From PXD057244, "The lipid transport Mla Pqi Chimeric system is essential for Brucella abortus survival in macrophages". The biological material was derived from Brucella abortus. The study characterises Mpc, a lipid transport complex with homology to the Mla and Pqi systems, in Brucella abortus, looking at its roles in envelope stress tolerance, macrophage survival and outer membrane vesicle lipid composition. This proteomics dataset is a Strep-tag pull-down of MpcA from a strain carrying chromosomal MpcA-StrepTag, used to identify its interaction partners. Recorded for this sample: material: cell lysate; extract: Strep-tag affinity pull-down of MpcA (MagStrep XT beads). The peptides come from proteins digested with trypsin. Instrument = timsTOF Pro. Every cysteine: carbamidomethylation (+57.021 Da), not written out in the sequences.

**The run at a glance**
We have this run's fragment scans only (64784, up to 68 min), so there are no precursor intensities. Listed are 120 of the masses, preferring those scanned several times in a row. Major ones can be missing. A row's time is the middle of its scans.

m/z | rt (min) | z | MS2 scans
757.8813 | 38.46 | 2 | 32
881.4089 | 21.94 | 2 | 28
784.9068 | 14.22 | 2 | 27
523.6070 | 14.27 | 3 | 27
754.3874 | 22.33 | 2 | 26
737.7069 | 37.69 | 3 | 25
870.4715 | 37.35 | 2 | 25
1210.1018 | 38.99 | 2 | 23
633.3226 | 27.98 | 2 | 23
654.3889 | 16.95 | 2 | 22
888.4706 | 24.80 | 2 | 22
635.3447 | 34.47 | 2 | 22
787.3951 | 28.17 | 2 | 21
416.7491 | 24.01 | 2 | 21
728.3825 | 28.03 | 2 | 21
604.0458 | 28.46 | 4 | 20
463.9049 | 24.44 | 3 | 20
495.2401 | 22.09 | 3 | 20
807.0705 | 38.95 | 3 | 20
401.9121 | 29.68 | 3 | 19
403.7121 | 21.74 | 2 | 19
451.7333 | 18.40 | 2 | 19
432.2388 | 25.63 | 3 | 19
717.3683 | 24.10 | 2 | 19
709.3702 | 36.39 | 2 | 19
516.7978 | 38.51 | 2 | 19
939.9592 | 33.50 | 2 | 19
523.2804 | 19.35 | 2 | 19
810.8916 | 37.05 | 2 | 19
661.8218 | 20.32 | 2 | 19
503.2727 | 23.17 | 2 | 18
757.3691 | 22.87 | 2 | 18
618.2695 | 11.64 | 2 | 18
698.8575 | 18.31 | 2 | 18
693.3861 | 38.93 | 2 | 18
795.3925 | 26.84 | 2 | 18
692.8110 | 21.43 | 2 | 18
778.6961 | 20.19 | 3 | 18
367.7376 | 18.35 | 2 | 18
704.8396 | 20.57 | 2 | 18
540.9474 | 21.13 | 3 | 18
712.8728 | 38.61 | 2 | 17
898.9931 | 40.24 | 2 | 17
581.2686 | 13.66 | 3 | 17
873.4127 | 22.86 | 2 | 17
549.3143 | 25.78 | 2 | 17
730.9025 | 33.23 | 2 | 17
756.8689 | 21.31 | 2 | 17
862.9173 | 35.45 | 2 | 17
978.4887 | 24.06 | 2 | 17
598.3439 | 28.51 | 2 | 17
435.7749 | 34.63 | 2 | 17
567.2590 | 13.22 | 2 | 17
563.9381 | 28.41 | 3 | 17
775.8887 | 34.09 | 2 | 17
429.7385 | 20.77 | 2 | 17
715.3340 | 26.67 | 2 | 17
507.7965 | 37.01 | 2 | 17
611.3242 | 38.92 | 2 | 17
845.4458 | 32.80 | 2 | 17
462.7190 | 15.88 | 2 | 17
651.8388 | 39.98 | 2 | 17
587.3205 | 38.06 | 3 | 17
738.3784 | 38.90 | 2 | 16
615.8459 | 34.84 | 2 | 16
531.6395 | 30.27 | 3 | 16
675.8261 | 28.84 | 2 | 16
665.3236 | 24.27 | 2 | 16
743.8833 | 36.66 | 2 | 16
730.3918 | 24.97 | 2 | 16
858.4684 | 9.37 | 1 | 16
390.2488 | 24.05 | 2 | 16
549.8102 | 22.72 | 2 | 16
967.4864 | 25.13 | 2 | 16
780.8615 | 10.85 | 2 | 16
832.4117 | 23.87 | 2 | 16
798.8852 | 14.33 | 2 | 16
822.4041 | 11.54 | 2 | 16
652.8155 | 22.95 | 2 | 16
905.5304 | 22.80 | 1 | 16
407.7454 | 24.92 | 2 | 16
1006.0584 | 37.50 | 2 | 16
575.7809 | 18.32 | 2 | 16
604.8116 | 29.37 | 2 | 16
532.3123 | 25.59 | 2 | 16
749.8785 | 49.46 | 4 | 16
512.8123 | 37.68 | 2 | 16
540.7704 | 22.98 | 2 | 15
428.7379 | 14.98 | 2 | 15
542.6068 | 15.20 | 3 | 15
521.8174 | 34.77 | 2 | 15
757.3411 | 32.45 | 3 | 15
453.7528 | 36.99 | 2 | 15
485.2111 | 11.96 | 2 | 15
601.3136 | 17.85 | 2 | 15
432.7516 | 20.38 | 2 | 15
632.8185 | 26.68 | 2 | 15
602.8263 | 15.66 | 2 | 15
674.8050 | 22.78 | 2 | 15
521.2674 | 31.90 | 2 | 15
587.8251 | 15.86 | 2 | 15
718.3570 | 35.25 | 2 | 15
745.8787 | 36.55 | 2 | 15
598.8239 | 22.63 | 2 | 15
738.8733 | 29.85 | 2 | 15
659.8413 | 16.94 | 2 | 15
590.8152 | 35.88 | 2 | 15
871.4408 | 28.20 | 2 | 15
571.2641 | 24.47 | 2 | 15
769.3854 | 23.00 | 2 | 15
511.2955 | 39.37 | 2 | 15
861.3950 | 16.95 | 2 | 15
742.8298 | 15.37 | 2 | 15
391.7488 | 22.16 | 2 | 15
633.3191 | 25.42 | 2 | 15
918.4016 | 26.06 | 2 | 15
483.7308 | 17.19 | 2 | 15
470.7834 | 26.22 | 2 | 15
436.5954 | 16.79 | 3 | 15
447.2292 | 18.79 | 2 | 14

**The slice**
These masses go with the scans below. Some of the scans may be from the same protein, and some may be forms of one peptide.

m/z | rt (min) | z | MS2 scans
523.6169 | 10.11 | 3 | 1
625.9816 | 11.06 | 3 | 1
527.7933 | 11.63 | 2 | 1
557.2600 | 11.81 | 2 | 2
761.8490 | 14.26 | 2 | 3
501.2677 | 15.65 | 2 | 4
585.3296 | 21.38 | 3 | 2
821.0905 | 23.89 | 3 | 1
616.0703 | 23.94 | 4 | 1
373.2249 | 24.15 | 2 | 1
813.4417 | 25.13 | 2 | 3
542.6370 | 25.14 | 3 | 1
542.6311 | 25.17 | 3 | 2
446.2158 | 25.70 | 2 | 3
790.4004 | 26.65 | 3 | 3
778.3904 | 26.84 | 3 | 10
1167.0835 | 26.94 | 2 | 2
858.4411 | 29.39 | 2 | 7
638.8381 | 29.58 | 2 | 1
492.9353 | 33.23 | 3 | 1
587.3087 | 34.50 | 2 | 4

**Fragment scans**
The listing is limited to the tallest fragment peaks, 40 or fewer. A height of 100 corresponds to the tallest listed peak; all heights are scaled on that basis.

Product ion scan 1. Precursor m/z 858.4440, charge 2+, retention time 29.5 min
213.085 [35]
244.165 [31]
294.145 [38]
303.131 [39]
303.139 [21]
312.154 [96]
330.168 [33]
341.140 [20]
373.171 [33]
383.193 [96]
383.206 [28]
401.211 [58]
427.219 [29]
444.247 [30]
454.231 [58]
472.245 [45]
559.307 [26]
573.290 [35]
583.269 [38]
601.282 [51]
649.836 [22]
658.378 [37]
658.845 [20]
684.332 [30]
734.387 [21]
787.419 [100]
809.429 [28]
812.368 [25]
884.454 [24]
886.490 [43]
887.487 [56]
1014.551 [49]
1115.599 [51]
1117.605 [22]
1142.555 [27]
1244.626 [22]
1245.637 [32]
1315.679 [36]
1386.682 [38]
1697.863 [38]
Hits:
1. ETVAAETQVETIAEPK	firm, 99%
Peak annotations: b2-18 (213.085) | y2 (244.165) | b3-18 (312.154) | b3 (330.168) | AAET internal (373.171) | b4-18 (383.193) | b4 (401.211) | y4-17 (427.219) | y4 (444.247) | b5-18 (454.231) | b5 (472.245) | a6 (573.290) | b6-18 (583.269) | b6 (601.282) | y12-17(2+) (649.836) | y6 (658.378) | b7-18 (684.332) | y14-18(2+) (734.387) | y7 (787.419) | y8 (886.490) | y9 (1014.551) | y10 (1115.599) | y11 (1244.626) | y11 M+1 (1245.637) | y12 (1315.679)

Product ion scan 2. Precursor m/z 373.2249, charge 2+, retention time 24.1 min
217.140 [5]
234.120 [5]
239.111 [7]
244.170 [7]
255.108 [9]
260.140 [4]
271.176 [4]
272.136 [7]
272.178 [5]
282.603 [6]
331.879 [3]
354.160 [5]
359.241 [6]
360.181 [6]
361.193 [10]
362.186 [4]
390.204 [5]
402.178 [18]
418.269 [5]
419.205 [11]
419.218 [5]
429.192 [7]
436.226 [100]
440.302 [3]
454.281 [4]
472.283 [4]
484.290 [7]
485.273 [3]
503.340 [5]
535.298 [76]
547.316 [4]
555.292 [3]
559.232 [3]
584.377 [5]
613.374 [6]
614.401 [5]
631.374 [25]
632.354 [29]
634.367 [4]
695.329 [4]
Hits: no reliable match

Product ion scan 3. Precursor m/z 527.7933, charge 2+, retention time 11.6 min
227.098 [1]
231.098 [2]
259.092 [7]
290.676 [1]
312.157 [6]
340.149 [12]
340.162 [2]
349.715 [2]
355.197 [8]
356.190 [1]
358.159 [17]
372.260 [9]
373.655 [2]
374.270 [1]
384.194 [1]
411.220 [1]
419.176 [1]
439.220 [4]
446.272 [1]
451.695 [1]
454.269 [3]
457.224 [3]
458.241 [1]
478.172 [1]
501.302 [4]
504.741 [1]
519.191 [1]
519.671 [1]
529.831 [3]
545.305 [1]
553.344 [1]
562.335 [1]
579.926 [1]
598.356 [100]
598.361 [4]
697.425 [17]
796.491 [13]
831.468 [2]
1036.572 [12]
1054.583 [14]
Hits:
1. EEVVPEKPK	firm, 99%
Peak annotations: a2 (231.098) | b2 (259.092) | y5-18(2+) (290.676) | b3-18 (340.149) | PEK internal (355.197) | b3 (358.159) | y3 (372.260) | b4-18 (439.220) | y8-18(2+) (454.269) | b4 (457.224) | y4 (501.302) | y5 (598.356) | y6 (697.425) | y7 (796.491) | p (1054.583)

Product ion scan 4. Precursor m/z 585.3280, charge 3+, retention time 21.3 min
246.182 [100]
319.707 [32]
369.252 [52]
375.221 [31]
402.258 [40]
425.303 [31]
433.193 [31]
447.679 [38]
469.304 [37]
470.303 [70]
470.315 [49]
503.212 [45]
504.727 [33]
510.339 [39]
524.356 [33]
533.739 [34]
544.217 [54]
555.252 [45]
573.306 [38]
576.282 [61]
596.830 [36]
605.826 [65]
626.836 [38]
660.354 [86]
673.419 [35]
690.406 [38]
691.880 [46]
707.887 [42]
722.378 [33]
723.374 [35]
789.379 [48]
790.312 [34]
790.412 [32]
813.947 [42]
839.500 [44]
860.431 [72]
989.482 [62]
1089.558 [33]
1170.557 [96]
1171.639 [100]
Hits:
1. KAAAKPVVEAEDVAEVK	good, 90%
Peak annotations: y2 (246.182) | y3 (375.221) | b5 (470.303) | y6 (660.354) | y8 (860.431) | y9 (989.482)

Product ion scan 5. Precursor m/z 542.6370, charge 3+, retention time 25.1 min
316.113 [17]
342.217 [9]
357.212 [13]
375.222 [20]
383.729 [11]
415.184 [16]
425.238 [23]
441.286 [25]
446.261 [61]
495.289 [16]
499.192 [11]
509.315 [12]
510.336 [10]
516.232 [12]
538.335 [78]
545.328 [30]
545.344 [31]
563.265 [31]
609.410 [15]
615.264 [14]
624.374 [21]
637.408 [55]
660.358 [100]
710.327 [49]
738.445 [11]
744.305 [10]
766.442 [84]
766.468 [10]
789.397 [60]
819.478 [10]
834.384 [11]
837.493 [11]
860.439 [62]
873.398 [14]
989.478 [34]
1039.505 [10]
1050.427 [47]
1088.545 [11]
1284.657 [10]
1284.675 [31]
Compared with scan 4, the neutral mass is about 128.07 Da lighter. The peaks in common include that scan's y3, y6, y8 and y9.
Hits:
1. AAAKPVVEAEDVAEVK	good, 90%
Peak annotations: AED internal (316.113) | b4 (342.217) | y3-18 (357.212) | y3 (375.222) | b8(2+) (383.729) | AEDV internal (415.184) | PVVE internal (425.238) | y4 (446.261) | a6 (510.336) | b6 (538.335) | y5 (545.328) | a7 (609.410) | b7 (637.408) | y6 (660.358) | b8 (766.442) | y7 (789.397) | b9-18 (819.478) | b9 (837.493) | y8 (860.439) | y9 (989.478) | y10 (1088.545) | y12 (1284.675)

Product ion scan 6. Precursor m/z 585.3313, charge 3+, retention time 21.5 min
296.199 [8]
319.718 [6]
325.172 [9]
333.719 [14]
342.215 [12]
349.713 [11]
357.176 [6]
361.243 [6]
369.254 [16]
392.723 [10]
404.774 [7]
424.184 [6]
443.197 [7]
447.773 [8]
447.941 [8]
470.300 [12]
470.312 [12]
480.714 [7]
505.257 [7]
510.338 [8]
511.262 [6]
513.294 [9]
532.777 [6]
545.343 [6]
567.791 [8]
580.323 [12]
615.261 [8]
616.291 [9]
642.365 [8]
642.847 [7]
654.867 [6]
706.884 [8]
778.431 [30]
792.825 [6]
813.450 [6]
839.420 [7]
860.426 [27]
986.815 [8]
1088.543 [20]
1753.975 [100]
Against scan 5, this peptide measures about 128.08 Da heavier. Shared peaks include that scan's y8 and y10. Moved by the same mass, divided by the ion's charge: scan 5's b8(2+) to 447.773 (b9(2+) here).
Hits:
1. KAAAKPVVEAEDVAEVK	good, 90%
Peak annotations: PVV internal (296.199) | b7(2+) (333.719) | b4 (342.215) | b9(2+) (447.773) | b5 (470.312) | y12(2+) (642.847) | b13(2+) (654.867) | y13(2+) (706.884) | y16(2+) (813.450) | y8 (860.426) | y10 (1088.543) | p (1753.975)

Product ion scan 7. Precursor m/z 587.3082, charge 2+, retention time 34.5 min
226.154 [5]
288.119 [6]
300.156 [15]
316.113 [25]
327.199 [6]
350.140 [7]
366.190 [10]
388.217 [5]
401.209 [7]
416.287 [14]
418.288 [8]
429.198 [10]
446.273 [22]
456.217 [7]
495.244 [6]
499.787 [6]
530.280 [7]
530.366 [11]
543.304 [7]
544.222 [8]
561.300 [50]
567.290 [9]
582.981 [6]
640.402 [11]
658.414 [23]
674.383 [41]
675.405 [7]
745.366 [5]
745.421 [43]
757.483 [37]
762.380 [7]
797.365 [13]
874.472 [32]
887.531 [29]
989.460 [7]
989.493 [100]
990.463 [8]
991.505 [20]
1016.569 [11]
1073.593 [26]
Hits:
1. AIDEALDSLAR	firm, 99%
Peak annotations: b3 (300.156) | DEA internal (316.113) | b4 (429.198) | y4 (446.273) | y9(2+) (495.244) | y5 (561.300) | y6 (674.383) | y7 (745.421) | b8-18 (797.365) | y8 (874.472) | y9 (989.493)

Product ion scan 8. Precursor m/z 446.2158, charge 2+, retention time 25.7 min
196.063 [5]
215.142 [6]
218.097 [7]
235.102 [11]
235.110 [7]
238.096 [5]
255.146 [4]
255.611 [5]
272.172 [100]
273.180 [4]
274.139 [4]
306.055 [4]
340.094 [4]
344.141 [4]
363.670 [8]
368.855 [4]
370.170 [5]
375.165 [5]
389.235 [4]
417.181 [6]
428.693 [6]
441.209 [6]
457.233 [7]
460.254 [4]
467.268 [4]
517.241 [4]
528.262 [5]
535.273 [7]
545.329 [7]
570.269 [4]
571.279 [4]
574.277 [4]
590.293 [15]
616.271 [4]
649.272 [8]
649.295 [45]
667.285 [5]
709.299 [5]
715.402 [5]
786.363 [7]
Hits:
1. EIDFDPR	good, 90%
Peak annotations: a2 (215.142) | y2-17 (255.146) | y2 (272.172) | y3-17 (370.170) | y4-17 (517.241) | y5 (649.295)

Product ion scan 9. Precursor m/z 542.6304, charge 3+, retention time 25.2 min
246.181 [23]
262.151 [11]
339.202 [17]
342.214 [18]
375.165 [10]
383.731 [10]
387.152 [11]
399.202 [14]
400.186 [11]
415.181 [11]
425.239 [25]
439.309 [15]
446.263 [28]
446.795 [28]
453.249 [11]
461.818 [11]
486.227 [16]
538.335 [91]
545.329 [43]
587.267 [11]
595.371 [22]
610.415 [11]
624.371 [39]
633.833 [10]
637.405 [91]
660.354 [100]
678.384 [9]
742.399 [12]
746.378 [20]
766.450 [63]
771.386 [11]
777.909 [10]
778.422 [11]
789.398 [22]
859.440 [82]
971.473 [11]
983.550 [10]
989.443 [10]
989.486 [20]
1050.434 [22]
The same precursor as scan 5 and at about the same time. Shared peaks include that scan's b7, b8, b8(2+), y4, y5, y6, y7 and y9.
Hits:
1. AAAKPVVEAEDVAEVK	firm, 99%
Peak annotations: y2 (246.181) | b4 (342.214) | b8(2+) (383.731) | AEDV internal (415.181) | PVVE internal (425.239) | y4 (446.263) | b6 (538.335) | y5 (545.329) | y12-18(2+) (633.833) | b7 (637.405) | y6 (660.354) | y14(2+) (742.399) | b8 (766.450) | y7-18 (771.386) | y15(2+) (777.909) | y7 (789.398) | y9-18 (971.473) | y9 (989.486)

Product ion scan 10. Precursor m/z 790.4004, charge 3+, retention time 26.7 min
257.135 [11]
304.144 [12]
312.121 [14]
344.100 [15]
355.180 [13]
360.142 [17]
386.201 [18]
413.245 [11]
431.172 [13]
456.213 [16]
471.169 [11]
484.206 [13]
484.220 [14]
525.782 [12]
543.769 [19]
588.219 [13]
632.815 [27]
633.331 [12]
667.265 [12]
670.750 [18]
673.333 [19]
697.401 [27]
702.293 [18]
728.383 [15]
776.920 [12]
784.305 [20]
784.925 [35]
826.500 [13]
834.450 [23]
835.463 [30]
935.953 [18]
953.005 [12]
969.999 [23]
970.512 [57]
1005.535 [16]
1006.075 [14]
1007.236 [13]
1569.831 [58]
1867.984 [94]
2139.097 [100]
Hits:
1. TEEAAEAVITAEAEEKPEKPAR	good, 90%
Peak annotations: b3 (360.142) | y7(2+) (413.245) | b4 (431.172) | b5-18 (484.206) | y11-18(2+) (633.331) | y6 (697.401) | b7 (702.293) | y13(2+) (728.383) | y14(2+) (784.925) | y15(2+) (834.450) | y18(2+) (969.999) | y19(2+) (1005.535) | y17 (1867.984) | y20 (2139.097)

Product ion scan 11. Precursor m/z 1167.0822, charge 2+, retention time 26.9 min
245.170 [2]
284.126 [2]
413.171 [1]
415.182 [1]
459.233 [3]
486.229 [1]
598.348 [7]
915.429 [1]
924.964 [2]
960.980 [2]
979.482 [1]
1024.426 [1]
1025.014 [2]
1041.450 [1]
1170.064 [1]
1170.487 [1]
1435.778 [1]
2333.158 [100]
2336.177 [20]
Hits:
1. AVDEAPADEAAAPAEEVVPEKPK	tentative, 60%
2. anything else	tentative, 40%
Peak annotations: b4 (415.182) | b5 (486.229) | y5 (598.348) | y14 (1435.778) | p (2333.158)

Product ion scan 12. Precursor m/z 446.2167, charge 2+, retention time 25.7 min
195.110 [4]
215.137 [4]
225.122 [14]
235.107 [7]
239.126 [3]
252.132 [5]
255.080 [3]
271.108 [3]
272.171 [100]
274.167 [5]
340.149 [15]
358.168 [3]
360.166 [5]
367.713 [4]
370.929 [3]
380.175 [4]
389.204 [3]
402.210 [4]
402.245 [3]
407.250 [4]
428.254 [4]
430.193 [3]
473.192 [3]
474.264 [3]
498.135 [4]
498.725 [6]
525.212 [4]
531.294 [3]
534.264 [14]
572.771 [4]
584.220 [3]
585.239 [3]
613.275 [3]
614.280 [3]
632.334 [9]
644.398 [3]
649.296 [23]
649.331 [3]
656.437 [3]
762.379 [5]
Hits:
1. EIDFDPR	firm, 98%
Peak annotations: a2 (215.137) | b2-18 (225.122) | y2 (272.171) | b3-18 (340.149) | b3 (358.168) | y4 (534.264) | y5 (649.296) | y6 (762.379)

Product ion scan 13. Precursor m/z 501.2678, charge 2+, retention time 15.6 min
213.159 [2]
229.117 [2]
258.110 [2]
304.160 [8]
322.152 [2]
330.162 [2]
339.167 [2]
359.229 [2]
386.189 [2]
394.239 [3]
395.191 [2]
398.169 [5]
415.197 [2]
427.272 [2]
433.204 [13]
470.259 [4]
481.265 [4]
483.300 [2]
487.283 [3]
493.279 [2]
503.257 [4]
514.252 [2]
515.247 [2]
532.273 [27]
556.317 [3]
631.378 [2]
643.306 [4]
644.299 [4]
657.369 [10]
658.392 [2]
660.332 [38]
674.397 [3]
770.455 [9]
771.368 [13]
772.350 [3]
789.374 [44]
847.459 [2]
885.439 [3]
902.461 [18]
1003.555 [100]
Hits:
1. VLEQVEER	firm, 99%
Peak annotations: b2 (213.159) | VE internal (229.117) | EQ internal (258.110) | y2 (304.160) | y6-18(2+) (386.189) | y6(2+) (395.191) | y3-18 (415.197) | y3 (433.204) | b4 (470.259) | y4-17 (515.247) | y4 (532.273) | y5-17 (643.306) | y5 (660.332) | y6-18 (771.368) | y6-17 (772.350) | y6 (789.374) | y7-17 (885.439) | y7 (902.461)

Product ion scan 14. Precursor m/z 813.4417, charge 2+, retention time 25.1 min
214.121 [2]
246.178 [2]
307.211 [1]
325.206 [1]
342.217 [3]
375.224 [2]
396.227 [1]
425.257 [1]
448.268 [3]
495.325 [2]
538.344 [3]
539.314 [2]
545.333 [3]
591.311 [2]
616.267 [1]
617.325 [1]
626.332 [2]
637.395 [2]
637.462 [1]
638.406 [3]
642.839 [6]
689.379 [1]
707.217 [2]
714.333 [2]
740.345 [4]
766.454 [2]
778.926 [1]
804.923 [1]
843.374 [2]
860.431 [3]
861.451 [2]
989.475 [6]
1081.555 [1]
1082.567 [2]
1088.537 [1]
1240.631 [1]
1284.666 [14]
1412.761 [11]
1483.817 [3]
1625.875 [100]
The same neutral mass as scan 9, at another charge and at about the same time. The peaks in common include that scan's b4, b6, b7, b8, y2, y5 and y9.
Hits:
1. AAAKPVVEAEDVAEVK	firm, 99%
Peak annotations: b3 (214.121) | y2 (246.178) | b4 (342.217) | y3 (375.224) | b6 (538.344) | y5 (545.333) | b13-18(2+) (617.325) | b13(2+) (626.332) | b7 (637.395) | y12(2+) (642.839) | b8 (766.454) | p-17(2+) (804.923) | y8 (860.431) | y9 (989.475) | b11 (1081.555) | b11 M+1 (1082.567) | y10 (1088.537) | y12 (1284.666) | y13 (1412.761) | y14 (1483.817) | p (1625.875)

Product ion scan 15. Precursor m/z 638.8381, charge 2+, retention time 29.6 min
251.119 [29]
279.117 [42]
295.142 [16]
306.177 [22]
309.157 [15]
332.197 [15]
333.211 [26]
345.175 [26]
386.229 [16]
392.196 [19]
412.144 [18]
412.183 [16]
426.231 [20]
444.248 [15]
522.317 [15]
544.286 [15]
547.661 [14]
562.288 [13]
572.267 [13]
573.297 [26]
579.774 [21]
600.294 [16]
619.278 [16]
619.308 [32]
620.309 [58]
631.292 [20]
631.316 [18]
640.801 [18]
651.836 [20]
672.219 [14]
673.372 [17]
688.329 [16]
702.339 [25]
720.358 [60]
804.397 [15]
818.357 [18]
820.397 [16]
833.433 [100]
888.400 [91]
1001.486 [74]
Hits:
1. SGLSVLTGETGAGK	good, 90%
Peak annotations: y4 (332.197) | b4 (345.175) | b5-18 (426.231) | b5 (444.248) | y6 (562.288) | y7 (619.308) | y8-18 (702.339) | y8 (720.358) | y9 (833.433)

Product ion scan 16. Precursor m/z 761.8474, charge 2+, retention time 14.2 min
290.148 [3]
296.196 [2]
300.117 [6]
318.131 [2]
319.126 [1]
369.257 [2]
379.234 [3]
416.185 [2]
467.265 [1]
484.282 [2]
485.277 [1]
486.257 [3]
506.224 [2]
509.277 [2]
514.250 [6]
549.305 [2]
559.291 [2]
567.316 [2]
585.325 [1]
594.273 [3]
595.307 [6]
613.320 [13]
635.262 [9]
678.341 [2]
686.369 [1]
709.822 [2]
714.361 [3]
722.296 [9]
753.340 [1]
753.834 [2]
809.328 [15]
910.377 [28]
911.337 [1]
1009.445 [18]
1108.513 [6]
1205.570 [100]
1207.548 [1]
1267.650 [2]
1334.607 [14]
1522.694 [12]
Hits:
1. STEPVVTSSESEDR	firm, 99%
Peak annotations: y2 (290.148) | PVV internal (296.196) | b3-18 (300.117) | b3 (318.131) | a5 (486.257) | y4 (506.224) | b5 (514.250) | a6 (585.325) | y11-18(2+) (594.273) | b6-18 (595.307) | b6 (613.320) | y5 (635.262) | a7 (686.369) | y13-17(2+) (709.822) | b7 (714.361) | y6 (722.296) | p-17(2+) (753.340) | y7 (809.328) | y8 (910.377) | y9 (1009.445) | y10 (1108.513) | y11 (1205.570) | y12 (1334.607) | p (1522.694)

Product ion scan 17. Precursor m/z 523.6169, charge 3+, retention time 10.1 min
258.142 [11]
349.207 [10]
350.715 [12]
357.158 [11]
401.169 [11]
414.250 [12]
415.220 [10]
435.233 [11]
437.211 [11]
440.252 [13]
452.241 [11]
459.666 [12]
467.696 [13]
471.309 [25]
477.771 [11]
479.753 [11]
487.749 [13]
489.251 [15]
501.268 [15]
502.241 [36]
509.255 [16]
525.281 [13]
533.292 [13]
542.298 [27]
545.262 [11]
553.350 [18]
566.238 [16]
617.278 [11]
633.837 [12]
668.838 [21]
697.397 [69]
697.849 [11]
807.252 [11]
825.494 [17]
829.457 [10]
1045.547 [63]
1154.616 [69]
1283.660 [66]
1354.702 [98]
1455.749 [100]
Hits:
1. ITAEAEEKPEKPAR	firm, 99%
Peak annotations: y6(2+) (349.207) | AEAE internal (401.169) | b4 (415.220) | y12(3+) (452.241) | y4 (471.309) | y8(2+) (477.771) | y9-18(2+) (533.292) | y9(2+) (542.298) | y12-18(2+) (668.838) | y6 (697.397) | b13(2+) (697.849) | y7 (825.494) | y10 (1154.616) | y11 (1283.660) | y12 (1354.702) | y13 (1455.749)

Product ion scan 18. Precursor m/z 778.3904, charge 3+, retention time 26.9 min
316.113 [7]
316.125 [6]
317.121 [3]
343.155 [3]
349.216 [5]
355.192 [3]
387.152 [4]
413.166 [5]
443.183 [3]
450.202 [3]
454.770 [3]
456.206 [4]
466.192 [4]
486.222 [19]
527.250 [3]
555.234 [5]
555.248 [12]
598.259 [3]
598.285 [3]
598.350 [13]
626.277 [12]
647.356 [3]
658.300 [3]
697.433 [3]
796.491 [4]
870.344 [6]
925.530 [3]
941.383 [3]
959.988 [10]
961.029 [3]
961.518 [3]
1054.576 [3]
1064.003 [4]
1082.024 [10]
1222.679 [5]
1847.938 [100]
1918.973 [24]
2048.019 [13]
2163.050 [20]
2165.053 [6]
Hits:
1. AVDEAPADEAAAPAEEVVPEKPK	firm, 99%
Peak annotations: DEA internal (316.113) | y6(2+) (349.216) | ADEA internal (387.152) | DEAP internal (413.166) | b5 (486.222) | y5 (598.350) | y12(2+) (647.356) | y7 (796.491) | y8 (925.530) | y19(2+) (959.988) | y9 (1054.576) | y21(2+) (1082.024) | y11 (1222.679) | y18 (1847.938) | y19 (1918.973) | y20 (2048.019) | y21 (2163.050)

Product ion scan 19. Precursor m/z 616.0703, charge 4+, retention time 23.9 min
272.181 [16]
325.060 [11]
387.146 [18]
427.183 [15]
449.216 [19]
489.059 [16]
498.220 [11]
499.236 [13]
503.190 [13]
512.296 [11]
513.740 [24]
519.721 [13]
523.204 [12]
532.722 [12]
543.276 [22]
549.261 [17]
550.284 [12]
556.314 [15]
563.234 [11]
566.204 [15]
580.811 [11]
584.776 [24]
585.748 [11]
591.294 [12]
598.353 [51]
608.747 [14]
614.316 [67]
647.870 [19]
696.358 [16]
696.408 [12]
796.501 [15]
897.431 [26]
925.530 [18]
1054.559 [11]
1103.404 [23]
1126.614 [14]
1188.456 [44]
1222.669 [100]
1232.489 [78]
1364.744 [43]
Compared with scan 18, the neutral mass is about 128.10 Da heavier. The peaks in common include scan 18's y5, y7, y8, y9 and y11. Moved by the same mass: that scan's b5 to 614.316 (b6 here).
Hits:
1. KAVDEAPADEAAAPAEEVVPEKPK	good, 90%
Peak annotations: PAEE internal (427.183) | b9(2+) (449.216) | b10(2+) (513.740) | b5 (543.276) | b11(2+) (549.261) | b12(2+) (584.776) | y5 (598.353) | b6 (614.316) | y7 (796.501) | b9 (897.431) | y8 (925.530) | y9 (1054.559) | y11 (1222.669) | y13 (1364.744)

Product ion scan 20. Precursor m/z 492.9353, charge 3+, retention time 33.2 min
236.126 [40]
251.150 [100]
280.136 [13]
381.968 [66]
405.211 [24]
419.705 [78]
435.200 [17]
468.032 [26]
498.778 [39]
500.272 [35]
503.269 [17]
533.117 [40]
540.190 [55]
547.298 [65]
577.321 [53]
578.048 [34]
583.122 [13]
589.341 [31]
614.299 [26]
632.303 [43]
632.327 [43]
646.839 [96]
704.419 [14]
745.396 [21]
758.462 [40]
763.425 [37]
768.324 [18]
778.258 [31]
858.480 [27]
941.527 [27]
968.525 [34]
Hits:
1. AIEAPHLLEPVCK	good, 90%
Peak annotations: y4 (503.269) | y5-18 (614.299) | y5 (632.303) | y11(2+) (646.839) | y6 (745.396) | y7 (858.480)

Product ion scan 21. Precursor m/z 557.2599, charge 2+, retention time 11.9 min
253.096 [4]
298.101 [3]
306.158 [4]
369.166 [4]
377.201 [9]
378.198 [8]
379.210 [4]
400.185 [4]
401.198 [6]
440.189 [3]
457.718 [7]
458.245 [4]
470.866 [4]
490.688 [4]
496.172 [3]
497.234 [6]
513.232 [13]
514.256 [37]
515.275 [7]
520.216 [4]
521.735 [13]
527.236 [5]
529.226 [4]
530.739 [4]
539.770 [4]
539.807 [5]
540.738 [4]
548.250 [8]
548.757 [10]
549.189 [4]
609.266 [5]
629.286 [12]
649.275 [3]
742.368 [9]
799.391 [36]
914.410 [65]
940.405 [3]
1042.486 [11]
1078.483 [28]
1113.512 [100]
Hits:
1. AQDGIDHAMR	firm, 99%
Peak annotations: DH internal (253.096) | b3-17 (298.101) | y2 (306.158) | b7(2+) (369.166) | y3 (377.201) | y8(2+) (457.718) | y4-17 (497.234) | y9-17(2+) (513.232) | y4 (514.256) | y9(2+) (521.735) | p-18(2+) (548.250) | p-17(2+) (548.757) | y5 (629.286) | y6 (742.368) | y7 (799.391) | y8 (914.410) | y9 (1042.486) | p (1113.512)

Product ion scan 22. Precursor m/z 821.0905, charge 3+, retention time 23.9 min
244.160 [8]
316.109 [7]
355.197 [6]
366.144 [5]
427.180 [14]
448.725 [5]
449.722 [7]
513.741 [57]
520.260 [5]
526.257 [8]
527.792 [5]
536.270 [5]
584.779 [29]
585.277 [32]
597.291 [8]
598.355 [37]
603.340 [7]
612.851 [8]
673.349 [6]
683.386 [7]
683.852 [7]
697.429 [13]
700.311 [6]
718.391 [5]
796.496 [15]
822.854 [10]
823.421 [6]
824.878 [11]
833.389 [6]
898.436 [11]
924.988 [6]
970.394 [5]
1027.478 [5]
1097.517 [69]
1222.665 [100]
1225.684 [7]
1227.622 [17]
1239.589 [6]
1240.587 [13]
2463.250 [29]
Same neutral mass as scan 19, at another charge and at about the same time. Recurring here: scan 19's b10(2+), b12(2+), y5, y7 and y11.
Hits:
1. KAVDEAPADEAAAPAEEVVPEKPK	good, 90%
Peak annotations: PEK internal (355.197) | PAEE internal (427.180) | b10(2+) (513.741) | b5-17 (526.257) | y9(2+) (527.792) | b12(2+) (584.779) | b12(2+) M+1 (585.277) | b6-17 (597.291) | y5 (598.355) | y6 (697.429) | y14(2+) (718.391) | y7 (796.496) | b17-17(2+) (824.878) | b17(2+) (833.389) | b11 (1097.517) | y11 (1222.665) | b13 (1239.589)

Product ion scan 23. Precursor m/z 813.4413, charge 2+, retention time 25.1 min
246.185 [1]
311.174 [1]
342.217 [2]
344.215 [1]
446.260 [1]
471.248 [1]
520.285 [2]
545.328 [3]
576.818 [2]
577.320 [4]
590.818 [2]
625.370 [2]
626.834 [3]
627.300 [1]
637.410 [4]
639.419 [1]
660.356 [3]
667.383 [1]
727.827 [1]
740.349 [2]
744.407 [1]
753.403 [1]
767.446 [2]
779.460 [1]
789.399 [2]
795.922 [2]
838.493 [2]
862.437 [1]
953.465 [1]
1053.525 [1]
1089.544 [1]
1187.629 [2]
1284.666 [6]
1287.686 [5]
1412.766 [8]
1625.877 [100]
The same precursor as scan 14 and at about the same time. The peaks in common include that scan's b4, b7, y2, y5, y12 and y13.
Hits:
1. AAAKPVVEAEDVAEVK	firm, 99%
Peak annotations: y2 (246.185) | b4 (342.217) | y4 (446.260) | y5 (545.328) | b12(2+) (590.818) | b7 (637.410) | y6 (660.356) | y7 (789.399) | y11 (1187.629) | y12 (1284.666) | y13 (1412.766) | p (1625.877)

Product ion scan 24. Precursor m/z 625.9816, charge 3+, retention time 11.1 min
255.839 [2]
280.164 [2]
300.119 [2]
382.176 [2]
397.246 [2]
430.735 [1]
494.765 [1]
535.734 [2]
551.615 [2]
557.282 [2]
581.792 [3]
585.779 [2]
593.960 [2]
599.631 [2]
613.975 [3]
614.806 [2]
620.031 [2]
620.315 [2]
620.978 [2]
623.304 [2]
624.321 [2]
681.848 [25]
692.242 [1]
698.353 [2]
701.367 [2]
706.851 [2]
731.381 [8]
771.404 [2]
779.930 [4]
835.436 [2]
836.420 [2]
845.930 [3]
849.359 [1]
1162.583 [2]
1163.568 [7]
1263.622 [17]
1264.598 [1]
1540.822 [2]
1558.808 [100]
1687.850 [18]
Relative to scan 16, this peptide measures about 353.24 Da heavier. Moved by the same mass: scan 16's y7 to 1162.583 (y10 here), y8 to 1263.622 (y11 here), y11 to 1558.808 (y14 here), y12 to 1687.850 (y15 here).
Hits:
1. STEPVVTSSESEDRKPK	good, 90%
Peak annotations: b3-18 (300.119) | PVVT internal (397.246) | y8(2+) (494.765) | y10(2+) (581.792) | p-17(3+) (620.315) | y11-18(2+) (623.304) | y12(2+) (681.848) | y13(2+) (731.381) | y14-17(2+) (771.404) | y15-18(2+) (835.436) | y10 (1162.583) | y11 (1263.622) | y14-18 (1540.822) | y14 (1558.808) | y15 (1687.850)

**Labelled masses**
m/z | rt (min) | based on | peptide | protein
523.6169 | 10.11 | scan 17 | ITAEAEEKPEKPAR | rne
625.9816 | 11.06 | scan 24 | STEPVVTSSESEDRKPK | rne
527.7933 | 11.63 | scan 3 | EEVVPEKPK | rne
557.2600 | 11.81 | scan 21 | AQDGIDHAMR | recN
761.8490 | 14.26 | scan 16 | STEPVVTSSESEDR | rne
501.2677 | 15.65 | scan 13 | VLEQVEER | recN
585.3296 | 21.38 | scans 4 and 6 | KAAAKPVVEAEDVAEVK | rne
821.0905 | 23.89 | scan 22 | KAVDEAPADEAAAPAEEVVPEKPK | rne
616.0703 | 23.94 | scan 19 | KAVDEAPADEAAAPAEEVVPEKPK | rne
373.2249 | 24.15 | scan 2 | unknown | -
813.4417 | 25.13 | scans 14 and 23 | AAAKPVVEAEDVAEVK | rne
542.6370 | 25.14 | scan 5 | AAAKPVVEAEDVAEVK | rne
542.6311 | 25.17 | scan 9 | AAAKPVVEAEDVAEVK | rne
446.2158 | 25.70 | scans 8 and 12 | EIDFDPR | recN
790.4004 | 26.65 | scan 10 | TEEAAEAVITAEAEEKPEKPAR | rne
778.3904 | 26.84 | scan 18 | AVDEAPADEAAAPAEEVVPEKPK | rne
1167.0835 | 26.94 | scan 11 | AVDEAPADEAAAPAEEVVPEKPK (uncertain) | rne, if the peptide is right
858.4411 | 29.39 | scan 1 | ETVAAETQVETIAEPK | rne
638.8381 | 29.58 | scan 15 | SGLSVLTGETGAGK | recN
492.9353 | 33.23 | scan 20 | AIEAPHLLEPVCK | recN
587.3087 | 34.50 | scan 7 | AIDEALDSLAR | recN

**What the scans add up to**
- Scans 1, 3, 4, 5, 6, 9, 10, 14, 16, 17, 18, 19, 22, 23 and 24: 10 peptides of Ribonuclease E (rne, Q57DJ7). These scans cover residues 806-827, 834-857 and 862-911 of its 922 residues. Scan 11 may belong here too.
- Scans 7, 8, 12, 13, 15, 20 and 21: 6 peptides of DNA repair protein RecN (recN, Q57C88). These scans cover residues 22-35 and 255-303 of its 559 residues.